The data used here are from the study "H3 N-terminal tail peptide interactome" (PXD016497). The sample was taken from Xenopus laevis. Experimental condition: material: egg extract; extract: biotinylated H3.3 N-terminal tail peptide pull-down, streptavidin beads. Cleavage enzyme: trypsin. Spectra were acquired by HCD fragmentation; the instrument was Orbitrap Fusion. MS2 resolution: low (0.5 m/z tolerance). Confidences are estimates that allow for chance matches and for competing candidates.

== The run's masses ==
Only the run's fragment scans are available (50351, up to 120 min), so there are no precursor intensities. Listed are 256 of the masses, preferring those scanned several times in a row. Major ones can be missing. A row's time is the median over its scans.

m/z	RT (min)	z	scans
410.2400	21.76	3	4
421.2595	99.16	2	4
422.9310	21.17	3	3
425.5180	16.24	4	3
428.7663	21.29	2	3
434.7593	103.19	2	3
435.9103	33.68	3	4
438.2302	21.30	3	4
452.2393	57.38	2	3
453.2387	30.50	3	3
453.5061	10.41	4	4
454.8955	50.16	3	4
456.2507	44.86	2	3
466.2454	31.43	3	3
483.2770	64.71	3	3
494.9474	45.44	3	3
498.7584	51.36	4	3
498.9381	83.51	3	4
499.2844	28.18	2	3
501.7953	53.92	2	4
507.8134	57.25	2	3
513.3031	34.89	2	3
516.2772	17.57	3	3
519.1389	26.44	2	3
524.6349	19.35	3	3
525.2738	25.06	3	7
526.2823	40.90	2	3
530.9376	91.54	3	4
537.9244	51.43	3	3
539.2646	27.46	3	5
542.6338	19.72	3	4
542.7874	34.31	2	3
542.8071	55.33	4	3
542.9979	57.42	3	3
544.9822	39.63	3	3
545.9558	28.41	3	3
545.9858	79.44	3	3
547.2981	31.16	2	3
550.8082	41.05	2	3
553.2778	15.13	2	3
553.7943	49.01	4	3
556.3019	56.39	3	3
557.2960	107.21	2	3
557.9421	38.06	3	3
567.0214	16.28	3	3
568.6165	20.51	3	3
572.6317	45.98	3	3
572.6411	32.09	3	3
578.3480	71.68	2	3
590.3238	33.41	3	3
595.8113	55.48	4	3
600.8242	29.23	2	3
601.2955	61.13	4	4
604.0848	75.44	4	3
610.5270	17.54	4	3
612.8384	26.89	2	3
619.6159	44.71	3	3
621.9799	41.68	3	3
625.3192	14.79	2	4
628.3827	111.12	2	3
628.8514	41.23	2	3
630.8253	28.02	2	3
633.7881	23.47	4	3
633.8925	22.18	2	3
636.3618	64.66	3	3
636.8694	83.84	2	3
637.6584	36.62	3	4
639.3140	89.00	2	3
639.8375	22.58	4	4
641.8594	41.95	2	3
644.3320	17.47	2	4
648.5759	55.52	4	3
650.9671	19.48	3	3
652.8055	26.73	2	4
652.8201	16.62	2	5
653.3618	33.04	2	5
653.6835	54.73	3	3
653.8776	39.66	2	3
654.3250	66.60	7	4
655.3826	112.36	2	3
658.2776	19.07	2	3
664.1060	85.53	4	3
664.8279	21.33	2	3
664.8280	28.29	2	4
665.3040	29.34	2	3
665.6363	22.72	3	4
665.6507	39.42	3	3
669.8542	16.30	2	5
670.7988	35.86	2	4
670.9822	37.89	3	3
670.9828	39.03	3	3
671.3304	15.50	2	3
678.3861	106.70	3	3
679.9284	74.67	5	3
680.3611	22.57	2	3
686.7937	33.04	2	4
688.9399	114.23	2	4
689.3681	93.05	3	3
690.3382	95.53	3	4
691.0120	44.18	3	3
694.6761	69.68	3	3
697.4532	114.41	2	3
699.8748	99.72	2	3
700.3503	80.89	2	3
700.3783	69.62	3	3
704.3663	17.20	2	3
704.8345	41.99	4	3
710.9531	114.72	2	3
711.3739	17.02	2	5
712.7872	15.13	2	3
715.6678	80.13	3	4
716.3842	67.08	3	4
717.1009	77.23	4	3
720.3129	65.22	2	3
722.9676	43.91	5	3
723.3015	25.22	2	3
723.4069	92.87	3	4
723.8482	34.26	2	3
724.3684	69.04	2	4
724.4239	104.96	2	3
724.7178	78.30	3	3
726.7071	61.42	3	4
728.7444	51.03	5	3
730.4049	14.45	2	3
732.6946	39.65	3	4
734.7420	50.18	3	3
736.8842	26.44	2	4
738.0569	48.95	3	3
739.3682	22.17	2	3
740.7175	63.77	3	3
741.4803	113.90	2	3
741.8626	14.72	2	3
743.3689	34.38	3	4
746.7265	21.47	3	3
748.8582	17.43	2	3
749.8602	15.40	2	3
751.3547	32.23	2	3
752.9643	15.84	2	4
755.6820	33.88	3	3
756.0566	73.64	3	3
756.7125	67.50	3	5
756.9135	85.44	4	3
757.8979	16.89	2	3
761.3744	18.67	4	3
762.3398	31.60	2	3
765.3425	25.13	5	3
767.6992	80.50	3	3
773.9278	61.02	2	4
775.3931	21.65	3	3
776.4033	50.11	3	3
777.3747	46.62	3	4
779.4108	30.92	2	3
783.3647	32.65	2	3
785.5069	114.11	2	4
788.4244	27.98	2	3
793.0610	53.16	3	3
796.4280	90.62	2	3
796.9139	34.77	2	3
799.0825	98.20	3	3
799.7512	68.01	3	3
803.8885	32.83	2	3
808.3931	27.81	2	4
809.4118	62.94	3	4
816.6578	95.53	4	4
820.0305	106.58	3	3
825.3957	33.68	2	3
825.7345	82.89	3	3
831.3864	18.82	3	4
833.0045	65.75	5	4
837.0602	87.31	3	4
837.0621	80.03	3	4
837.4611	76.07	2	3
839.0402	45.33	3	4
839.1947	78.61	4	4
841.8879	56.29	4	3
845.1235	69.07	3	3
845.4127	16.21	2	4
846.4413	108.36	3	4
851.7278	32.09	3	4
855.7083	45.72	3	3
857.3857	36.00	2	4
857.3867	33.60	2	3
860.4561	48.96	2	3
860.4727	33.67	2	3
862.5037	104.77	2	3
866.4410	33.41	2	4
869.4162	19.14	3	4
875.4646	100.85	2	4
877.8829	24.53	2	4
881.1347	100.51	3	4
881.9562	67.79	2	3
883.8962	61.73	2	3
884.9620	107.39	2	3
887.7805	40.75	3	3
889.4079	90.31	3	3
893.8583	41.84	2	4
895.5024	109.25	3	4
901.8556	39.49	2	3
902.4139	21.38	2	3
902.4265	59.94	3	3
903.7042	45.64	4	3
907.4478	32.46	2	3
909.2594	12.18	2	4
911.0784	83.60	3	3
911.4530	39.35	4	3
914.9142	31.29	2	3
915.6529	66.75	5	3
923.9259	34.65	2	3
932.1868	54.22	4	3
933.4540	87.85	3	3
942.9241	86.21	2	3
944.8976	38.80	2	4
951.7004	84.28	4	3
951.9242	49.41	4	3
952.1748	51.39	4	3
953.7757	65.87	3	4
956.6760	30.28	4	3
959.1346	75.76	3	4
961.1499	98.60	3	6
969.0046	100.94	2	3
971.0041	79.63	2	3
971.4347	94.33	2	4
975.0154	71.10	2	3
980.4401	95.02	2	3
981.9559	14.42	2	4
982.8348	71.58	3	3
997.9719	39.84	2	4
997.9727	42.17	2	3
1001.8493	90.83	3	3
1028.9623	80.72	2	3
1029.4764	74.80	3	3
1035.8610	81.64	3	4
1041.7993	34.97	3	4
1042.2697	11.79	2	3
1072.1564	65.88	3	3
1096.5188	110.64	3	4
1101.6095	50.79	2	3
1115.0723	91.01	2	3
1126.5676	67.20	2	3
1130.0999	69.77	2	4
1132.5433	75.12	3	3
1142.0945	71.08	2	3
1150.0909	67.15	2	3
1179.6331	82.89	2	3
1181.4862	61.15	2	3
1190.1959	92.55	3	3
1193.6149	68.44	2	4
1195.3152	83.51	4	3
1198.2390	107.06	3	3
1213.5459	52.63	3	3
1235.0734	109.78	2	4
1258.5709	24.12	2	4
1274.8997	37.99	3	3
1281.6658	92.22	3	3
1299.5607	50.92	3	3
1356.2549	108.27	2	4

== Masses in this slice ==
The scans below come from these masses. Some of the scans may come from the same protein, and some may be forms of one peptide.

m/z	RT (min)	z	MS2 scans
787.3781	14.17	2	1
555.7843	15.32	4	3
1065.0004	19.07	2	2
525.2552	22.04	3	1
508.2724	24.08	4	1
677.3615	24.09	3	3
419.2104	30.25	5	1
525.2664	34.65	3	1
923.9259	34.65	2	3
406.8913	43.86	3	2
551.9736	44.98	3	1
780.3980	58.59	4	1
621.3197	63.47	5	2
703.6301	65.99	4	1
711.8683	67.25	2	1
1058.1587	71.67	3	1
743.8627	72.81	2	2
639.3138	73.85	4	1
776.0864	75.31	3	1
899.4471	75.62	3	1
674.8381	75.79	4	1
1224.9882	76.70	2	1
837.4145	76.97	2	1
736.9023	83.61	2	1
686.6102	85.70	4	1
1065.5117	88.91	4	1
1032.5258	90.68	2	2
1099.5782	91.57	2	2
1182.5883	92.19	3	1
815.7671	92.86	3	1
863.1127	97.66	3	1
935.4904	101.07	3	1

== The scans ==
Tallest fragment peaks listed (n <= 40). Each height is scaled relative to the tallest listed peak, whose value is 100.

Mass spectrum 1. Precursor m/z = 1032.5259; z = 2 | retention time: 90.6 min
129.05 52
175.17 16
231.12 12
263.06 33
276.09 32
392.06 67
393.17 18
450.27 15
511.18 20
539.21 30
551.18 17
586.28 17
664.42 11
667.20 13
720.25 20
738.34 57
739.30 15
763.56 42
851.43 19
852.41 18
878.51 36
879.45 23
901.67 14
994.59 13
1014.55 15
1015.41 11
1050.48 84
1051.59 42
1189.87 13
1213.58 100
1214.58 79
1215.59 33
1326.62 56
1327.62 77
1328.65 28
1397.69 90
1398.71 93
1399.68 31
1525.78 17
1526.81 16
Top candidate: FDEFKALYGDTLITGFAR
Certainty: almost certain, 99%
Peaks accounted for:
mz,ion
175.17,y1
263.06,b2
392.06,b3
393.17,y3
450.27,y4
511.18,a4
539.21,b4
551.18,y5
664.42,y6
667.20,b5
720.25,b6-H2O
738.34,b6
739.30,b6 M+1
763.56,y14^2
851.43,b7
878.51,y8
879.45,y8 M+1
901.67,y16^2
1014.55,b8
1015.41,b8 M+1
1050.48,y10
1051.59,y10 M+1
1213.58,y11
1214.58,y11 M+1
1326.62,y12
1397.69,y13
1398.71,y13 M+1
1525.78,y14
1526.81,y14 M+1

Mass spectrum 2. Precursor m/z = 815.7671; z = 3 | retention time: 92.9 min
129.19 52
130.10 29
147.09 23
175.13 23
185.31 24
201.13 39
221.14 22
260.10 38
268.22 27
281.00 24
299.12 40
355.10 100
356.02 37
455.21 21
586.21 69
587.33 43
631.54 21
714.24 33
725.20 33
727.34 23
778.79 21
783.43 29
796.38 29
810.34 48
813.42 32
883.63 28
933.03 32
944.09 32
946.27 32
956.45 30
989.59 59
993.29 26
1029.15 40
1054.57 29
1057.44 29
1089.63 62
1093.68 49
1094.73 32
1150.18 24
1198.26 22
Top candidate: PGIAEKESELSERIEAFVAELK
Certainty: almost certain, 99%
Peaks accounted for:
mz,ion
147.09,y1
260.10,y2
268.22,b3
299.12,b6^2
714.24,b13^2
725.20,b7
783.43,y21^3
944.09,b17^2
989.59,y17^2
993.29,b18^2
1029.15,b19^2
1089.63,y19^2
1093.68,b20^2
1150.18,b21^2

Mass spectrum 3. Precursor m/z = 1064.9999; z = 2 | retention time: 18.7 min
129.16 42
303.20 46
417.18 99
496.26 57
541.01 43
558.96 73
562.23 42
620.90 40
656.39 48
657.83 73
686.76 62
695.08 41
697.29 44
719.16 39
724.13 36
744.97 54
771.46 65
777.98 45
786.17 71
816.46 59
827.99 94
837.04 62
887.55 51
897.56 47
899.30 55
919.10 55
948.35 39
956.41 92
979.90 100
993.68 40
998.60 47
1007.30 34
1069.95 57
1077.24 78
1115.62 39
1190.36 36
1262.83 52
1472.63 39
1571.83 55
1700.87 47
Top candidate: AATGEEVSAEDLGGADLHCRK
Certainty: almost certain, 99%
Peaks accounted for:
mz,ion
129.16,y1-H2O
303.20,y2
558.96,b6
656.39,y5
771.46,y6
786.17,y15^2
816.46,b9
899.30,y8
956.41,y9

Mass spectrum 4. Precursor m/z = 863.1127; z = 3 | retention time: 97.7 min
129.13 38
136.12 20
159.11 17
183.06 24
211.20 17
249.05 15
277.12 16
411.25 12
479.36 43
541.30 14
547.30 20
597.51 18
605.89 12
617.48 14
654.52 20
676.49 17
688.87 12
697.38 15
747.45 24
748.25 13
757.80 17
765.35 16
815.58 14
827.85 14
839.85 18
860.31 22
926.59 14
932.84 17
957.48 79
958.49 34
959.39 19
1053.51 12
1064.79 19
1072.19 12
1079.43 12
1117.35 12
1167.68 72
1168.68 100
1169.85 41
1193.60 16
Top candidate: FEWKPDFENNLPLPLAESTIAR
Certainty: almost certain, 99%
Peaks accounted for:
mz,ion
159.11,immonium W
249.05,a2
277.12,b2
479.36,y9^2
547.30,y5
597.51,b9^2
654.52,b10^2
676.49,y6
688.87,y13-H2O^2
747.45,y7
860.31,y8
957.48,y9
958.49,y9 M+1
1053.51,y10-NH3
1064.79,b18^2
1079.43,b8
1167.68,y11
1193.60,b9

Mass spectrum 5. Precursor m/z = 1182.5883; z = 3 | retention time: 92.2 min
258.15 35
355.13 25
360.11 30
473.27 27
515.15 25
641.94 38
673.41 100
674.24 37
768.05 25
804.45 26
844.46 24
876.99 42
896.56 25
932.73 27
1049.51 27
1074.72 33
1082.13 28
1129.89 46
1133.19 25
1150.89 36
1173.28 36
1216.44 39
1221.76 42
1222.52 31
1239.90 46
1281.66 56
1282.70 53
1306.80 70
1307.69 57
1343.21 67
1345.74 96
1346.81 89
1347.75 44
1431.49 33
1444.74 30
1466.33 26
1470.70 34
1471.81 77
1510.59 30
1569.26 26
Top candidate: MSSQGISQIAVVMGSCTAGGAYVPAM[Oxidation]ADESIIVRK with an M+2 precursor
Certainty: highly likely, 90%
Peaks accounted for:
mz,ion
258.15,y4^2
473.27,b5-H2O
515.15,y4
673.41,y12^2 or b7-H2O
804.45,y14^2
844.46,y7
932.73,y18^2
1221.76,y24^2
1306.80,y26^2
1345.74,y12
1346.81,y12 M+1
1444.74,y13
1470.70,y29^2

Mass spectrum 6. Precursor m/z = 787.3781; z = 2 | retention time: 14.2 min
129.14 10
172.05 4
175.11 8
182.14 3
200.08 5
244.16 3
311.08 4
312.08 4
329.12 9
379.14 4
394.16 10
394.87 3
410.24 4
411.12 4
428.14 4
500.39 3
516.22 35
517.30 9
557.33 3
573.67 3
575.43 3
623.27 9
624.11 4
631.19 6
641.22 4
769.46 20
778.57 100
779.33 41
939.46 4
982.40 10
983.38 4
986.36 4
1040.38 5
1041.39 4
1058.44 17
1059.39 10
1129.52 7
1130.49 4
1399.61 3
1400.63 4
Top candidate: QAEVFPDRDHFGR
Certainty: almost certain, 99%
Peaks accounted for:
mz,ion
172.05,a2
175.11,y1
182.14,b2-H2O
200.08,b2
311.08,b3-H2O
312.08,b3-NH3
329.12,b3
379.14,y3
394.16,y6^2
410.24,b4-H2O
411.12,b4-NH3
428.14,b4
500.39,y8^2
516.22,y4
517.30,y4 M+1
557.33,b5-H2O
573.67,y9^2
575.43,b5
623.27,y10^2
631.19,y5
769.46,y6-H2O or b7-H2O
778.57,precursor-H2O^2
982.40,y8-NH3
983.38,y8-NH3 M+1
1040.38,b9-H2O
1058.44,b9
1059.39,b9 M+1
1129.52,y9-NH3
1130.49,y9-NH3 M+1
1399.61,b12

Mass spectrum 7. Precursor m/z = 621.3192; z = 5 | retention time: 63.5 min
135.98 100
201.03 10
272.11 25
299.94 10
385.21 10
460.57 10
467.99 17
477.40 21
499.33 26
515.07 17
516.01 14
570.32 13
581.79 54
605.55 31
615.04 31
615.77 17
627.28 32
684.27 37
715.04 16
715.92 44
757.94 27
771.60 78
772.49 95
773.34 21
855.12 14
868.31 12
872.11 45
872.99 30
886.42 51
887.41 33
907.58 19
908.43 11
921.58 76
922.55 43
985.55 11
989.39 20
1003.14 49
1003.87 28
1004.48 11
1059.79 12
Top candidate: HLRAQEIAMQNHLPCVYLVDSGGANLPR
Certainty: almost certain, 99%
Peaks accounted for:
mz,ion
135.98,immonium Y
272.11,y2
385.21,y3
460.57,b8^2
499.33,y4
570.32,y5
581.79,b15^3
615.04,b16^3
627.28,y6
684.27,y7
771.60,y8
868.31,y9-H2O
872.11,b15^2
886.42,y9
887.41,y9 M+1
921.58,b16^2
985.55,y10
989.39,y27^3
1003.14,b17^2
1059.79,b18^2

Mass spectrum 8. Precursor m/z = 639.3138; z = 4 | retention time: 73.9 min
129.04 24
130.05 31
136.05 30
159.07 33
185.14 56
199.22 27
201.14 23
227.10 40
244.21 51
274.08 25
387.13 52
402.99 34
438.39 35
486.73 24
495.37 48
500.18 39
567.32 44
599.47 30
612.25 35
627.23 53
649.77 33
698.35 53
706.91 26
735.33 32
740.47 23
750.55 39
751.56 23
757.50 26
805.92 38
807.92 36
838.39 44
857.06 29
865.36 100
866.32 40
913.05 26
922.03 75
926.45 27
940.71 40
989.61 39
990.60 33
Top candidate: SGEIIIVLDDSDANWWKGENHR
Certainty: almost certain, 99%
Peaks accounted for:
mz,ion
159.07,immonium W
274.08,b3
387.13,b4
500.18,b5
612.25,y5
706.91,y11^2
740.47,y6
750.55,y12^2
805.92,b15-H2O^2
807.92,y13^2
865.36,y14^2
913.05,y15-H2O^2
922.03,y15^2
926.45,y7

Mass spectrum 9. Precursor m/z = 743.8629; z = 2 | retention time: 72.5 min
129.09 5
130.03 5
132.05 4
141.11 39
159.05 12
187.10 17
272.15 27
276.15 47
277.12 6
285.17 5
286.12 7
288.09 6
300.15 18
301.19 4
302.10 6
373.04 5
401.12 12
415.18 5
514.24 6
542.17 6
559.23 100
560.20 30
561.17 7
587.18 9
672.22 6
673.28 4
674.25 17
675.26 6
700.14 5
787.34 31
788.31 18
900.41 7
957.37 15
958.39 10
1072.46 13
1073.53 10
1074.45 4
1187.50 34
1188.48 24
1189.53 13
Top candidate: LWDDGIIDPADTR
Certainty: almost certain, 99%
Peaks accounted for:
mz,ion
159.05,immonium W
272.15,a2
276.15,y2
300.15,b2
373.04,y3-H2O
415.18,b3
542.17,y5-NH3
559.23,y5
560.20,y5 M+1
587.18,b5
672.22,a6
674.25,y6
675.26,y6 M+1
700.14,b6
787.34,y7
788.31,y7 M+1
957.37,y9
958.39,y9 M+1
1072.46,y10
1073.53,y10 M+1
1187.50,y11
1188.48,y11 M+1

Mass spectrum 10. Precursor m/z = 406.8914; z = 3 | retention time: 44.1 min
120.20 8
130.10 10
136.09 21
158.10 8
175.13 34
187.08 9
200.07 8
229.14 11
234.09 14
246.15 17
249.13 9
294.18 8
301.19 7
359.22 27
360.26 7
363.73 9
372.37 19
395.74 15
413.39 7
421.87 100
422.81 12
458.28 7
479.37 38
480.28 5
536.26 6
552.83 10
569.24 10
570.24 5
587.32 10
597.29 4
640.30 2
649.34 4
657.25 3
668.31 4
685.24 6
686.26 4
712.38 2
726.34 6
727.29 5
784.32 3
Top candidate: NFDVREVIAR
Certainty: almost certain, 99%
Peaks accounted for:
mz,ion
120.20,immonium F
158.10,y1-NH3
175.13,y1
229.14,y2-NH3
234.09,a2
246.15,y2
294.18,y5^2
359.22,y3
360.26,y3 M+1
372.37,y6^2 or b6-H2O^2
421.87,y7^2
458.28,y4
479.37,y8^2
552.83,y9^2
587.32,y5

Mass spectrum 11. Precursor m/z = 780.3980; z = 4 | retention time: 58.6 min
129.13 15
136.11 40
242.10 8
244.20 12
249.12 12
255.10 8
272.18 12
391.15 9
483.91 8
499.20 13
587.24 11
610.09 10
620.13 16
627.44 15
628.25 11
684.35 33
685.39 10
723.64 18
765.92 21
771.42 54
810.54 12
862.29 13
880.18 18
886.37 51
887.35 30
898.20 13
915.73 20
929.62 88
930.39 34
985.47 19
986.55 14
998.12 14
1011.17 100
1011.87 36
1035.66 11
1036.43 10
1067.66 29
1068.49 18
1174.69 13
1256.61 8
Relative to scan 7, this peptide measures about 16.00 Da heavier. The peaks in common include that scan's y2, y4, y6, y7, y8, y9 and y10. Shifted by that mass, divided by the ion's charge: that scan's b15^2 to 880.18, b15^3 to 587.24, b16^2 to 929.62, b16^3 to 620.13, b17^2 to 1011.17.
Top candidate: HLRAQEIAM[Oxidation]QNHLPCVYLVDSGGANLPR
Certainty: highly likely, 90%
Peaks accounted for:
mz,ion
136.11,immonium Y
255.10,y2-NH3
272.18,y2
499.20,y4
587.24,b15^3
620.13,b16^3
627.44,y6
684.35,y7
685.39,y7 M+1
771.42,y8
880.18,b15^2
886.37,y9
887.35,y9 M+1
929.62,b16^2
985.47,y10
986.55,y10 M+1
1011.17,b17^2
1067.66,b18^2
1174.69,b20^2

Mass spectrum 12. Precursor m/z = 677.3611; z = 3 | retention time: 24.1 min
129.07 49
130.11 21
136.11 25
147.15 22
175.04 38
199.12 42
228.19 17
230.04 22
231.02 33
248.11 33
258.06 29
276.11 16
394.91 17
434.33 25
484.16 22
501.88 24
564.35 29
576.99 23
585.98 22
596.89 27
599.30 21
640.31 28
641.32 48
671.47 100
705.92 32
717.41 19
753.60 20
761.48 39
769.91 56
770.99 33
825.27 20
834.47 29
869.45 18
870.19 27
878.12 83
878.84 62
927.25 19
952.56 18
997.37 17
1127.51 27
Top candidate: QFSEQEEAALKEPIVRR
Certainty: almost certain, 99%
Peaks accounted for:
mz,ion
175.04,y1
248.11,a2
258.06,b2-H2O
276.11,b2
501.88,b9-H2O^2
576.99,y10^2
585.98,y15^3
640.31,y5
641.32,y11^2
671.47,precursor-H2O^3
705.92,y12^2
769.91,y13^2
834.47,y14^2
878.12,y15^2

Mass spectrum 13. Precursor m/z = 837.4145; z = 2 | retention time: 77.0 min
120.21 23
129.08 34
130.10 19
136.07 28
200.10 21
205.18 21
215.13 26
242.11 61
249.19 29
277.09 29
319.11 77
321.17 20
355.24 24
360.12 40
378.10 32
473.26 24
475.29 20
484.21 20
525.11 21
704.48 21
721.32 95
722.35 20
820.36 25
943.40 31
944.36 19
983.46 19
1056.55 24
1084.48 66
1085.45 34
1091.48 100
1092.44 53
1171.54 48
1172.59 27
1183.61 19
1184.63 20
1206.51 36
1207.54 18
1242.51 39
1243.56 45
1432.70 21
Top candidate: FGNLADINMTLYSSK
Certainty: almost certain, 99%
Peaks accounted for:
mz,ion
129.08,y1-H2O
136.07,immonium Y
205.18,b2
319.11,b3
321.17,y3
475.29,a5
484.21,y4
943.40,y8
944.36,y8 M+1
1056.55,y9
1171.54,y10
1242.51,y11

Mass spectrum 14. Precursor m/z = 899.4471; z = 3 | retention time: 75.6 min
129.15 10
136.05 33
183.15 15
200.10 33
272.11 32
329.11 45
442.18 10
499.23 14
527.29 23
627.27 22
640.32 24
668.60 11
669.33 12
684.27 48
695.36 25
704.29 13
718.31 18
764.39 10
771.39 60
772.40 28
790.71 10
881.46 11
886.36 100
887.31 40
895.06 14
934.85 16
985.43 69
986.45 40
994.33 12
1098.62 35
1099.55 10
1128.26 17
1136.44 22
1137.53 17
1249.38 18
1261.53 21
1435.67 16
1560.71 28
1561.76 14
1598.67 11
Compared with scan 7, this peptide measures about 406.24 Da lighter. Shared peaks include scan 7's y2, y4, y6, y7, y8 and y10. Moved by the same mass, divided by the ion's charge: that scan's b15^2 to 668.60 (b12^2 here), b16^2 to 718.31 (b13^2 here).
Top candidate: AQEIAMQNHLPCVYLVDSGGANLPR
Certainty: almost certain, 99%
Peaks accounted for:
mz,ion
136.05,immonium Y
200.10,b2
272.11,y2
329.11,b3
442.18,b4
499.23,y4
627.27,y6
668.60,b12^2
684.27,y7
718.31,b13^2
771.39,y8
886.36,y9 or b8
985.43,y10
986.45,y10 M+1
1098.62,y11
1128.26,y21^2
1136.44,b10
1137.53,b10 M+1
1249.38,y23^2
1261.53,y12 or b24^2
1435.67,b13
1560.71,y15
1561.76,y15 M+1
1598.67,b14

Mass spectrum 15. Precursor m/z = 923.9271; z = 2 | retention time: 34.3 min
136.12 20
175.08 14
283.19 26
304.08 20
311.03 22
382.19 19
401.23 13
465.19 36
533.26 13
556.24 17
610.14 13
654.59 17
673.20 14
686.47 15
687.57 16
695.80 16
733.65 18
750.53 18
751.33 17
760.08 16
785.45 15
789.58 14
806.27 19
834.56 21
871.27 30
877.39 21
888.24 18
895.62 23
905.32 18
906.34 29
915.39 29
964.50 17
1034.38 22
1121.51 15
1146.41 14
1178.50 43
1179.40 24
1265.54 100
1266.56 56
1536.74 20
Top candidate: YFATVSGSASETNVEER
Certainty: almost certain, 99%
Peaks accounted for:
mz,ion
175.08,y1
283.19,a2
304.08,y2
311.03,b2
382.19,b3
465.19,b4-H2O
733.65,y14^2
785.45,a8
1034.38,y9
1121.51,y10
1178.50,y11
1179.40,y11 M+1
1265.54,y12
1266.56,y12 M+1
1536.74,y15

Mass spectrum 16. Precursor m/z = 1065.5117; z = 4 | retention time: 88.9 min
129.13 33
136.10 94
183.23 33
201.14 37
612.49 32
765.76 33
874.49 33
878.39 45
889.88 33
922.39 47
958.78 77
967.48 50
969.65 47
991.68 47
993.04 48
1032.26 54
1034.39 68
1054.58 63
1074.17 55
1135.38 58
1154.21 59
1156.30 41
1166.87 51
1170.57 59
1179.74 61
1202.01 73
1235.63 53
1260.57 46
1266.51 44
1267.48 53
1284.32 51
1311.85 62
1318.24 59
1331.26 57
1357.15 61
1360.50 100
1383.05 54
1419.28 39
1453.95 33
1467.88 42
Top candidate: no reliable match

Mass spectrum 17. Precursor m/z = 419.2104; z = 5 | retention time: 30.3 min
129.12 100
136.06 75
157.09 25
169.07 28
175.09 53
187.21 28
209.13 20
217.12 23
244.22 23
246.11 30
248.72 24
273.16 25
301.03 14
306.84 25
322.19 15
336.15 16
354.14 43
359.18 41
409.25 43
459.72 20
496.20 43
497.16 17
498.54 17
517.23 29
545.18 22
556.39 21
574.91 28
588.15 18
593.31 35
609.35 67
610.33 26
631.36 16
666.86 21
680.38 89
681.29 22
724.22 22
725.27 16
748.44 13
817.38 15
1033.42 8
Top candidate: SGVTDHYALDDTHALHLAR
Certainty: almost certain, 99%
Peaks accounted for:
mz,ion
136.06,immonium Y
157.09,y1-H2O
175.09,y1
244.22,b3
246.11,y2
248.72,y4^2
359.18,y3
409.25,y7^2
459.72,y8^2
496.20,y4
497.16,y4 M+1
517.23,y9^2
545.18,y14^3
574.91,y10^2
588.15,b11^2
609.35,y5
610.33,y5 M+1
631.36,y11^2
666.86,y12^2
680.38,y6
681.29,y6 M+1
748.44,y13^2
817.38,y7 or y14^2
1033.42,y9

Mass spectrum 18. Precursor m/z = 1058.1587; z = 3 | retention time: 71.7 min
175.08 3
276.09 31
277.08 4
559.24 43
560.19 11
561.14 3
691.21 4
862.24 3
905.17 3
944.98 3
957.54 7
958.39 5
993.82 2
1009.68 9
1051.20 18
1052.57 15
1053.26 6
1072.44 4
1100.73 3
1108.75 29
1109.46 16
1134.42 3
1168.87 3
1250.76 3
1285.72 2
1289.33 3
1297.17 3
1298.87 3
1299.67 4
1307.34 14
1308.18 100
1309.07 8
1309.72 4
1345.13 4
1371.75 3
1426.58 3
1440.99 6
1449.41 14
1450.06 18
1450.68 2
Relative to scan 9, this peptide measures about 1685.74 Da heavier. Shared peaks include that scan's y2, y5, y9 and y10.
Top candidate: RFEEEGNPYYSSARLWDDGIIDPADTR
Certainty: highly likely, 90%
Peaks accounted for:
mz,ion
175.08,y1
276.09,y2
559.24,y5
560.19,y5 M+1
691.21,b5
862.24,b7
957.54,y9
958.39,y9 M+1
1051.20,b17^2
1072.44,y10
1108.75,b18^2
1297.17,y23-H2O^2
1307.34,b22^2
1449.41,b25^2

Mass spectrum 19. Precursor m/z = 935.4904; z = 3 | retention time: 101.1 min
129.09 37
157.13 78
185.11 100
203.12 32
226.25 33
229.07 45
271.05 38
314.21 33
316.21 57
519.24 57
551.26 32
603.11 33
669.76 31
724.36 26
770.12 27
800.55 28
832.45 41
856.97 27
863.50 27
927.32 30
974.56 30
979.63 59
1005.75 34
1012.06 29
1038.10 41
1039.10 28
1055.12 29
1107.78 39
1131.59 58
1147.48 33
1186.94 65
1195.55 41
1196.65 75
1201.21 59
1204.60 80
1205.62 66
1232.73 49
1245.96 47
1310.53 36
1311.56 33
Top candidate: ALMVEWEQELQKDPQFSLISATIK
Certainty: almost certain, 99%
Peaks accounted for:
mz,ion
129.09,y1-H2O
157.13,a2
185.11,b2
316.21,b3
519.24,y5
603.11,y11^2
724.36,y13^2
800.55,b13^2
832.45,y8
979.63,y9
1038.10,y18^2
1107.78,y10
1131.59,y19^2
1186.94,b20^2
1195.55,y20^2
1204.60,y11
1205.62,y11 M+1
1310.53,y22^2

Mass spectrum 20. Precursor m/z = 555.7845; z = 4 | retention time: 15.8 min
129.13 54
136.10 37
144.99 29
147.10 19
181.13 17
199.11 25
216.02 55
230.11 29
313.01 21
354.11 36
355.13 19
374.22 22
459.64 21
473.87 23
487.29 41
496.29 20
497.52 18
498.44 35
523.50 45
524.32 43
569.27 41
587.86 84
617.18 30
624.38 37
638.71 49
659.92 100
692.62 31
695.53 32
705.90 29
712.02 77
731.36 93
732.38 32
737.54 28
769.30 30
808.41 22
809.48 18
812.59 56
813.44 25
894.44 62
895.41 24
Against scan 17, the neutral mass is about 128.09 Da heavier. Shifted by that mass, divided by the ion's charge: that scan's y2 to 374.22 (y3 here), y3 to 487.29 (y4 here), y4 to 624.38 (y5 here), y4^2 to 313.01 (y5^2 here), y5 to 737.54 (y6 here).
Top candidate: SGVTDHYALDDTHALHLARK
Certainty: almost certain, 99%
Peaks accounted for:
mz,ion
129.13,y1-H2O
136.10,immonium Y
144.99,b2
147.10,y1
216.02,a3
313.01,y5^2
374.22,y3
487.29,y4
587.86,b11^2 or y15^3
624.38,y5
638.71,y11^2 or b12^2
659.92,y17^3
695.53,y12^2
712.02,y19^3
731.36,y13^2
737.54,y6
808.41,y7
812.59,y14^2

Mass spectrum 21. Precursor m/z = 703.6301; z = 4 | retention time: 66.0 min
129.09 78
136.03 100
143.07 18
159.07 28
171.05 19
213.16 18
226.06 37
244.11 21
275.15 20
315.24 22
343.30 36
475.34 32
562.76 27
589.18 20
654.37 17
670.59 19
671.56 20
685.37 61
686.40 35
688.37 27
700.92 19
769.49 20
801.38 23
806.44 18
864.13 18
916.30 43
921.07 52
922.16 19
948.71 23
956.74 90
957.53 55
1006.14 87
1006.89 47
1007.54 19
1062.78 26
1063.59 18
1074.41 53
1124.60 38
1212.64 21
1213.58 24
Top candidate: VSGVECLIVANDATVKGGSYYPITVKK
Certainty: almost certain, 99%
Peaks accounted for:
mz,ion
129.09,y1-H2O
136.03,immonium Y
159.07,a2
226.06,b3-H2O
244.11,b3
275.15,y2
315.24,a4
343.30,b4 or y6^2
475.34,y4
685.37,y6
686.40,y6 M+1
688.37,b7
801.38,b8
806.44,y15^2
864.13,y16^2
921.07,y17^2
956.74,y18^2
1006.14,y19^2
1062.78,y20^2
1212.64,y11

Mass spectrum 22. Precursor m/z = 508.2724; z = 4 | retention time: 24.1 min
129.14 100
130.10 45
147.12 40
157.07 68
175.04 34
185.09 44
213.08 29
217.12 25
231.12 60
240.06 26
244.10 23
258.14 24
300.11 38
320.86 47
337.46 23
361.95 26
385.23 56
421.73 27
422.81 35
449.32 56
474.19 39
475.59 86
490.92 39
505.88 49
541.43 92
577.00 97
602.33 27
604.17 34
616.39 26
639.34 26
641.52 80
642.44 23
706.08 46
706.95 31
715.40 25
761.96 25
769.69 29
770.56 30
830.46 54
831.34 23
The same neutral mass as scan 12, in a different charge state and at about the same time. Recurring here: that scan's y1, y10^2, y11^2 and y12^2.
Top candidate: QFSEQEEAALKEPIVRR
Certainty: almost certain, 99%
Peaks accounted for:
mz,ion
157.07,y1-H2O
175.04,y1
258.14,b2-H2O
320.86,y5^2
385.23,y10^3 or y6^2
475.59,b8^2
505.88,y8^2
541.43,y9^2
577.00,y10^2
602.33,b5-H2O
641.52,y11^2
706.08,y12^2
769.69,y6 or y13^2

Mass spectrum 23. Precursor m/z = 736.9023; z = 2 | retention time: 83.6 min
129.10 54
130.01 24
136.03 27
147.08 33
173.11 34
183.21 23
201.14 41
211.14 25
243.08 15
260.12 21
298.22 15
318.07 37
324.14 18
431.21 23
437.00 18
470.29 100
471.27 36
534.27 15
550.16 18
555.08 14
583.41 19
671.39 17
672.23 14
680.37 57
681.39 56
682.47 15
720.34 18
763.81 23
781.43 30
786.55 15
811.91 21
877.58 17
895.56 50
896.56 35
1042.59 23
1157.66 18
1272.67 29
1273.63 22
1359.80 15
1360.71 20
Top candidate: LSDDFNTPLPLLK
Certainty: almost certain, 99%
Peaks accounted for:
mz,ion
129.10,y1-H2O
147.08,y1
173.11,a2
183.21,b2-H2O
201.14,b2
243.08,y2-NH3
260.12,y2
298.22,b3-H2O
431.21,b4
470.29,y4
471.27,y4 M+1
550.16,a5
583.41,y5
671.39,y12-H2O^2
680.37,y6
781.43,y7
877.58,y8-H2O
895.56,y8
896.56,y8 M+1
1042.59,y9
1157.66,y10
1272.67,y11
1273.63,y11 M+1
1359.80,y12

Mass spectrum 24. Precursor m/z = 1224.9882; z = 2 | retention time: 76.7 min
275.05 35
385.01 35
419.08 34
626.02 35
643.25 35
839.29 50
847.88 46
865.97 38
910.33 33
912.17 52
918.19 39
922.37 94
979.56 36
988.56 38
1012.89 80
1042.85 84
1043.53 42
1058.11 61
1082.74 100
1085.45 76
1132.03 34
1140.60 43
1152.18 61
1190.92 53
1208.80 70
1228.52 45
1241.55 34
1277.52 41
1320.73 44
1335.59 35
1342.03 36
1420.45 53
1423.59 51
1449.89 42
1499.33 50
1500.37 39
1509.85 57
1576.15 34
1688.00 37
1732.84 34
Top candidate: unidentified

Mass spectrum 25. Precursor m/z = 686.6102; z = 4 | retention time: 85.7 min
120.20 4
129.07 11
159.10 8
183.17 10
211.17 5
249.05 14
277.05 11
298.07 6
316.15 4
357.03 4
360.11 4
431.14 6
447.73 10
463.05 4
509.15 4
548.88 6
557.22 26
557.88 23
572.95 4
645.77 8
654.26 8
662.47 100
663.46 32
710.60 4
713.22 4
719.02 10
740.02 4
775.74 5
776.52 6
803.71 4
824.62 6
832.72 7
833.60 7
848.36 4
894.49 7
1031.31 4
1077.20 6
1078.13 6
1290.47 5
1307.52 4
Compared with scan 4, the neutral mass is about 156.10 Da heavier. Recurring here: that scan's b2 and b10^2. Moved by the same mass, divided by the ion's charge: scan 4's y9^2 to 557.22 (y10^2 here).
Top candidate: FEWKPDFENNLPLPLAESTIARR
Certainty: highly likely, 90%
Peaks accounted for:
mz,ion
159.10,immonium W
249.05,a2
277.05,b2
463.05,b3
557.22,y10^2
654.26,b10^2
662.47,y12^2
719.02,y13^2
1077.20,y19^2
1307.52,b10

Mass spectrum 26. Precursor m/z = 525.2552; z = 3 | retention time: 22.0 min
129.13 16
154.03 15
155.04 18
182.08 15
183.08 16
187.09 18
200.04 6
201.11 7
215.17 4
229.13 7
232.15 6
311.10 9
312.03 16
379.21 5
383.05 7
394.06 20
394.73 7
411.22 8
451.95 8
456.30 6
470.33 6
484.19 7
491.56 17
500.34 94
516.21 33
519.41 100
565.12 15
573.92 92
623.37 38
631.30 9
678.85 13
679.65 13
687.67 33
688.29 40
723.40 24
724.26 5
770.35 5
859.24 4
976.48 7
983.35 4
The same neutral mass as scan 6, in a different charge state, but 8 min later. Recurring here: that scan's b2, y3, y4, y5, y8^2, y9^2 and y10^2.
Top candidate: QAEVFPDRDHFGR
Certainty: almost certain, 99%
Peaks accounted for:
mz,ion
182.08,b2-H2O
183.08,b2-NH3
200.04,b2
215.17,y2-NH3
232.15,y2
311.10,b3-H2O
312.03,b3-NH3
379.21,y3
383.05,y9^3
394.06,y6^2 or b7^2
411.22,b4-NH3
451.95,y7^2
491.56,y8-H2O^2 or y8-NH3^2
500.34,y8^2
516.21,y4
519.41,precursor-H2O^3
565.12,y9-H2O^2 or y9-NH3^2
573.92,y9^2
623.37,y10^2
631.30,y5
678.85,y11-H2O^2
688.29,y11^2
723.40,y12^2

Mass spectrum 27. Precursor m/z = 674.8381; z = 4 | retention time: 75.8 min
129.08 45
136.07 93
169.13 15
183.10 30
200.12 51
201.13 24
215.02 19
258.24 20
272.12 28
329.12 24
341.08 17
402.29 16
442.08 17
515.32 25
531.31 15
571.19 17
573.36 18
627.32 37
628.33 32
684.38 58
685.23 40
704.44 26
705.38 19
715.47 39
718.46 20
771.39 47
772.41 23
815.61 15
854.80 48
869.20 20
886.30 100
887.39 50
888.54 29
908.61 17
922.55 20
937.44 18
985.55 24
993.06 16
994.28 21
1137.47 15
The same neutral mass as scan 14, in a different charge state and at about the same time. Recurring here: scan 14's b3, b4, b13^2, y2, y6, y7, y8 and y10.
Top candidate: AQEIAMQNHLPCVYLVDSGGANLPR
Certainty: almost certain, 99%
Peaks accounted for:
mz,ion
136.07,immonium Y
183.10,b2-NH3
200.12,b2
272.12,y2
329.12,b3
442.08,b4
627.32,y6
684.38,y7
718.46,b13^2
771.39,y8
886.30,b8 or y9
985.55,y10

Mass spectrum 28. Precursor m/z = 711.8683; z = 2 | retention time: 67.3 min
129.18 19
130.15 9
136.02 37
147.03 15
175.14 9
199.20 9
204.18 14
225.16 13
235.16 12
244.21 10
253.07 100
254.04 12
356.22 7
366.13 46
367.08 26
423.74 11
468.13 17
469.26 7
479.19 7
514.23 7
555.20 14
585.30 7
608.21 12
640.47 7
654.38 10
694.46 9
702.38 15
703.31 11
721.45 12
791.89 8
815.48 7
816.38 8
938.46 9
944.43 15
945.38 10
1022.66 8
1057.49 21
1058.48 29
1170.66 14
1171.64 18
Top candidate: DHILEIFSTYGK
Certainty: almost certain, 99%
Peaks accounted for:
mz,ion
129.18,y1-H2O
136.02,immonium Y
147.03,y1
204.18,y2
225.16,a2
235.16,b2-H2O
253.07,b2
366.13,b3
468.13,y4
469.26,y4 M+1
479.19,b4
555.20,y5
608.21,b5
654.38,y11^2
702.38,y6
721.45,b6
815.48,y7
944.43,y8
945.38,y8 M+1
1057.49,y9
1170.66,y10

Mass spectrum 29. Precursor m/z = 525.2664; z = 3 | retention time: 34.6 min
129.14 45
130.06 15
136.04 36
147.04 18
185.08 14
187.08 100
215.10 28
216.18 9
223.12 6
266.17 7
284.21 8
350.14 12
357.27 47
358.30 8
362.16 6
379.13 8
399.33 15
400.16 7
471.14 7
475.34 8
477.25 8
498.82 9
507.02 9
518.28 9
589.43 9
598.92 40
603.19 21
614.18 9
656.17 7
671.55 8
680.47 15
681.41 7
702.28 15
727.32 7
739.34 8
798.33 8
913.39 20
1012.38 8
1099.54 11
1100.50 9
Top candidate: TIYPSVDALHDSQK
Certainty: almost certain, 99%
Peaks accounted for:
mz,ion
129.14,y1-H2O
136.04,immonium Y
147.04,y1
187.08,a2
215.10,b2
350.14,a3
362.16,y3
475.34,b4
477.25,y4
507.02,y9^2
598.92,y11^2
614.18,y5
680.47,y12^2
727.32,y6
798.33,y7
913.39,y8
1012.38,y9
1099.54,y10
1100.50,y10 M+1

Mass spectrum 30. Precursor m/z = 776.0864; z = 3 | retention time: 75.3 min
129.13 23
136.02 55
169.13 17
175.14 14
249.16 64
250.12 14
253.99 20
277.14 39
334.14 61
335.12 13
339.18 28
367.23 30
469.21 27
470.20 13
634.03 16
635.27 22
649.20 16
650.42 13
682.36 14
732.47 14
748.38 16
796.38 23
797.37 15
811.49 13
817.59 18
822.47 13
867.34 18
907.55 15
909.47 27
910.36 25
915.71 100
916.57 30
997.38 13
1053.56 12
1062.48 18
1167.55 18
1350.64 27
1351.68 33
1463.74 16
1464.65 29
Top candidate: IYGYPVGIIGNNGVLFSESAKK
Certainty: highly likely, 90%
Peaks accounted for:
mz,ion
129.13,y1-H2O or y2-H2O^2
136.02,immonium Y
249.16,a2
277.14,b2
334.14,b3
469.21,a4
649.20,y6
732.47,y14^2
796.38,y7
817.59,y16^2
867.34,y17^2
909.47,y8
915.71,y18^2
997.38,y19^2
1350.64,y13
1463.74,y14

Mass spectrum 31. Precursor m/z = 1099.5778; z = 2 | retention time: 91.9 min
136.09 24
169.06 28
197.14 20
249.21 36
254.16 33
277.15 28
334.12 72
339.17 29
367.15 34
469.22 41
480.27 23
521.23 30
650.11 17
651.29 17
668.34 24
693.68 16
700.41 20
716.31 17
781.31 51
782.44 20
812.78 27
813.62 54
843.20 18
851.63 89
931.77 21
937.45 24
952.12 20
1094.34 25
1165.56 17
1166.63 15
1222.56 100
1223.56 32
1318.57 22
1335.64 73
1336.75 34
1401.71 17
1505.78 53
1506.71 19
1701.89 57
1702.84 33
Compared with scan 30, this peptide measures about 128.10 Da lighter. The peaks in common include scan 30's b2 and b3. Shifted by that mass, divided by the ion's charge: that scan's y6 to 521.23 (y5 here), y8 to 781.31 (y7 here), y13 to 1222.56 (y12 here), y14 to 1335.64 (y13 here), y18^2 to 851.63 (y17^2 here).
Top candidate: IYGYPVGIIGNNGVLFSESAK
Certainty: almost certain, 99%
Peaks accounted for:
mz,ion
136.09,immonium Y
249.21,a2
277.15,b2
334.12,b3
469.22,a4
521.23,y5
668.34,y6 or y13^2
781.31,y7
782.44,y7 M+1
851.63,y17^2
937.45,y9
1165.56,y11
1166.63,y11 M+1
1222.56,y12
1223.56,y12 M+1
1318.57,b13
1335.64,y13
1336.75,y13 M+1
1505.78,y15
1506.71,y15 M+1
1701.89,y17
1702.84,y17 M+1

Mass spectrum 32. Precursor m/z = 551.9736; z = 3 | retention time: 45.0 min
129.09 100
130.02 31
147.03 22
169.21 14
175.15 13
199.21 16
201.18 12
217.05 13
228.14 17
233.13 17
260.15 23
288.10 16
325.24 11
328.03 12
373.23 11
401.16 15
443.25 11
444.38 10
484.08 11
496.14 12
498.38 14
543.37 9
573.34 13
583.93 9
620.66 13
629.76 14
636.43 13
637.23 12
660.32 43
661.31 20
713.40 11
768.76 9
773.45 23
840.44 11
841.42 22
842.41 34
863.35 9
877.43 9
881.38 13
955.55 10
Top candidate: VKPAPDDGTLSEALLK
Certainty: almost certain, 99%
Peaks accounted for:
mz,ion
129.09,y1-H2O
147.03,y1
228.14,b2
260.15,y2
325.24,b3
373.23,y3
573.34,y5
629.76,y12^2
660.32,y6
661.31,y6 M+1
773.45,y7
863.35,b9-H2O
881.38,b9

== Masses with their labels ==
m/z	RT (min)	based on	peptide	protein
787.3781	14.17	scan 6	QAEVFPDRDHFGR	Methylcrotonoyl-CoA carboxylase beta chain, mitochondrial (A0A974DX84)
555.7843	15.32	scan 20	SGVTDHYALDDTHALHLARK	Methylcrotonoyl-CoA carboxylase beta chain, mitochondrial (A0A974DX84)
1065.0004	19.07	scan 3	AATGEEVSAEDLGGADLHCRK	Methylcrotonoyl-CoA carboxylase beta chain, mitochondrial (A0A974DX84)
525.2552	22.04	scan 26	QAEVFPDRDHFGR	Methylcrotonoyl-CoA carboxylase beta chain, mitochondrial (A0A974DX84)
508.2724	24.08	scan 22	QFSEQEEAALKEPIVRR	Methylcrotonoyl-CoA carboxylase beta chain, mitochondrial (A0A974DX84)
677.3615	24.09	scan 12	QFSEQEEAALKEPIVRR	Methylcrotonoyl-CoA carboxylase beta chain, mitochondrial (A0A974DX84)
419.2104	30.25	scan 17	SGVTDHYALDDTHALHLAR	Methylcrotonoyl-CoA carboxylase beta chain, mitochondrial (A0A974DX84)
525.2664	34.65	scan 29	TIYPSVDALHDSQK	Signal transducing adapter molecule 2 (A0A974H1J4)
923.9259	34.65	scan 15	YFATVSGSASETNVEER	Unconventional myosin-Va (A0A974D852)
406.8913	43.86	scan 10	NFDVREVIAR	Methylcrotonoyl-CoA carboxylase beta chain, mitochondrial (A0A974DX84)
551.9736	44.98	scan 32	VKPAPDDGTLSEALLK	ilf2.S
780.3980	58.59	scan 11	HLRAQEIAM[Oxidation]QNHLPCVYLVDSGGANLPR	Methylcrotonoyl-CoA carboxylase beta chain, mitochondrial (A0A974DX84)
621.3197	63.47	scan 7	HLRAQEIAMQNHLPCVYLVDSGGANLPR	Methylcrotonoyl-CoA carboxylase beta chain, mitochondrial (A0A974DX84)
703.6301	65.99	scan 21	VSGVECLIVANDATVKGGSYYPITVKK	Methylcrotonoyl-CoA carboxylase beta chain, mitochondrial (A0A974DX84)
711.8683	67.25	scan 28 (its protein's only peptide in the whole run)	DHILEIFSTYGK	rnps1-a (or a close relative) (rests on one peptide)
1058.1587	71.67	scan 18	RFEEEGNPYYSSARLWDDGIIDPADTR	Methylcrotonoyl-CoA carboxylase beta chain, mitochondrial (A0A974DX84)
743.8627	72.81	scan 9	LWDDGIIDPADTR	Methylcrotonoyl-CoA carboxylase beta chain, mitochondrial (A0A974DX84)
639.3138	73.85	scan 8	SGEIIIVLDDSDANWWKGENHR	Signal transducing adapter molecule 2 (A0A974H1J4)
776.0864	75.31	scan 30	IYGYPVGIIGNNGVLFSESAKK	Methylcrotonoyl-CoA carboxylase beta chain, mitochondrial (A0A974DX84)
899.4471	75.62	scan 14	AQEIAMQNHLPCVYLVDSGGANLPR	Methylcrotonoyl-CoA carboxylase beta chain, mitochondrial (A0A974DX84)
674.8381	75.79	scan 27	AQEIAMQNHLPCVYLVDSGGANLPR	Methylcrotonoyl-CoA carboxylase beta chain, mitochondrial (A0A974DX84)
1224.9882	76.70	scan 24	not assigned	-
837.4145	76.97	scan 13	FGNLADINMTLYSSK	gars1.L
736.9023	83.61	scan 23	LSDDFNTPLPLLK	eif2b2.L
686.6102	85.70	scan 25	FEWKPDFENNLPLPLAESTIARR	Anillin (A0A974HNK3)
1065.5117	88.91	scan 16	not assigned	-
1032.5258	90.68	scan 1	FDEFKALYGDTLITGFAR	Methylcrotonoyl-CoA carboxylase beta chain, mitochondrial (A0A974DX84)
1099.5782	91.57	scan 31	IYGYPVGIIGNNGVLFSESAK	Methylcrotonoyl-CoA carboxylase beta chain, mitochondrial (A0A974DX84)
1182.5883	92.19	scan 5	MSSQGISQIAVVMGSCTAGGAYVPAM[Oxidation]ADESIIVRK with an M+2 precursor	Methylcrotonoyl-CoA carboxylase beta chain, mitochondrial (A0A974DX84)
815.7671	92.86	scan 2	PGIAEKESELSERIEAFVAELK	a variant or close relative of eif2b2.L
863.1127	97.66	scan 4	FEWKPDFENNLPLPLAESTIAR	Anillin (A0A974HNK3)
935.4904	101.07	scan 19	ALMVEWEQELQKDPQFSLISATIK	Signal transducing adapter molecule 2 (A0A974H1J4)

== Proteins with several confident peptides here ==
- Scans 1, 3, 5, 6, 7, 9, 10, 11, 12, 14, 17, 18, 20, 21, 22, 26, 27, 30 and 31: 15 peptides of Methylcrotonoyl-CoA carboxylase beta chain, mitochondrial (XELAEV_18010867mg, A0A974DX84). These scans cover residues 125-192, 200-234, 248-288, 327-336, 343-382 and 495-537 of its 562 residues.
- Scans 2 and 23: 2 peptides of Translation initiation factor eIF2B subunit beta (eif2b2.L, A0A1L8F992) or of its close relatives.
- Scans 4 and 25: 2 peptides of Anillin (XELAEV_18022865mg, A0A974HNK3). These scans cover residues 137-159 of its 864 residues.
- Scans 8, 19 and 29: 3 peptides of Signal transducing adapter molecule 2 (XELAEV_18047095mg, A0A974H1J4). These scans cover residues 78-101, 157-170 and 193-214 of its 492 residues.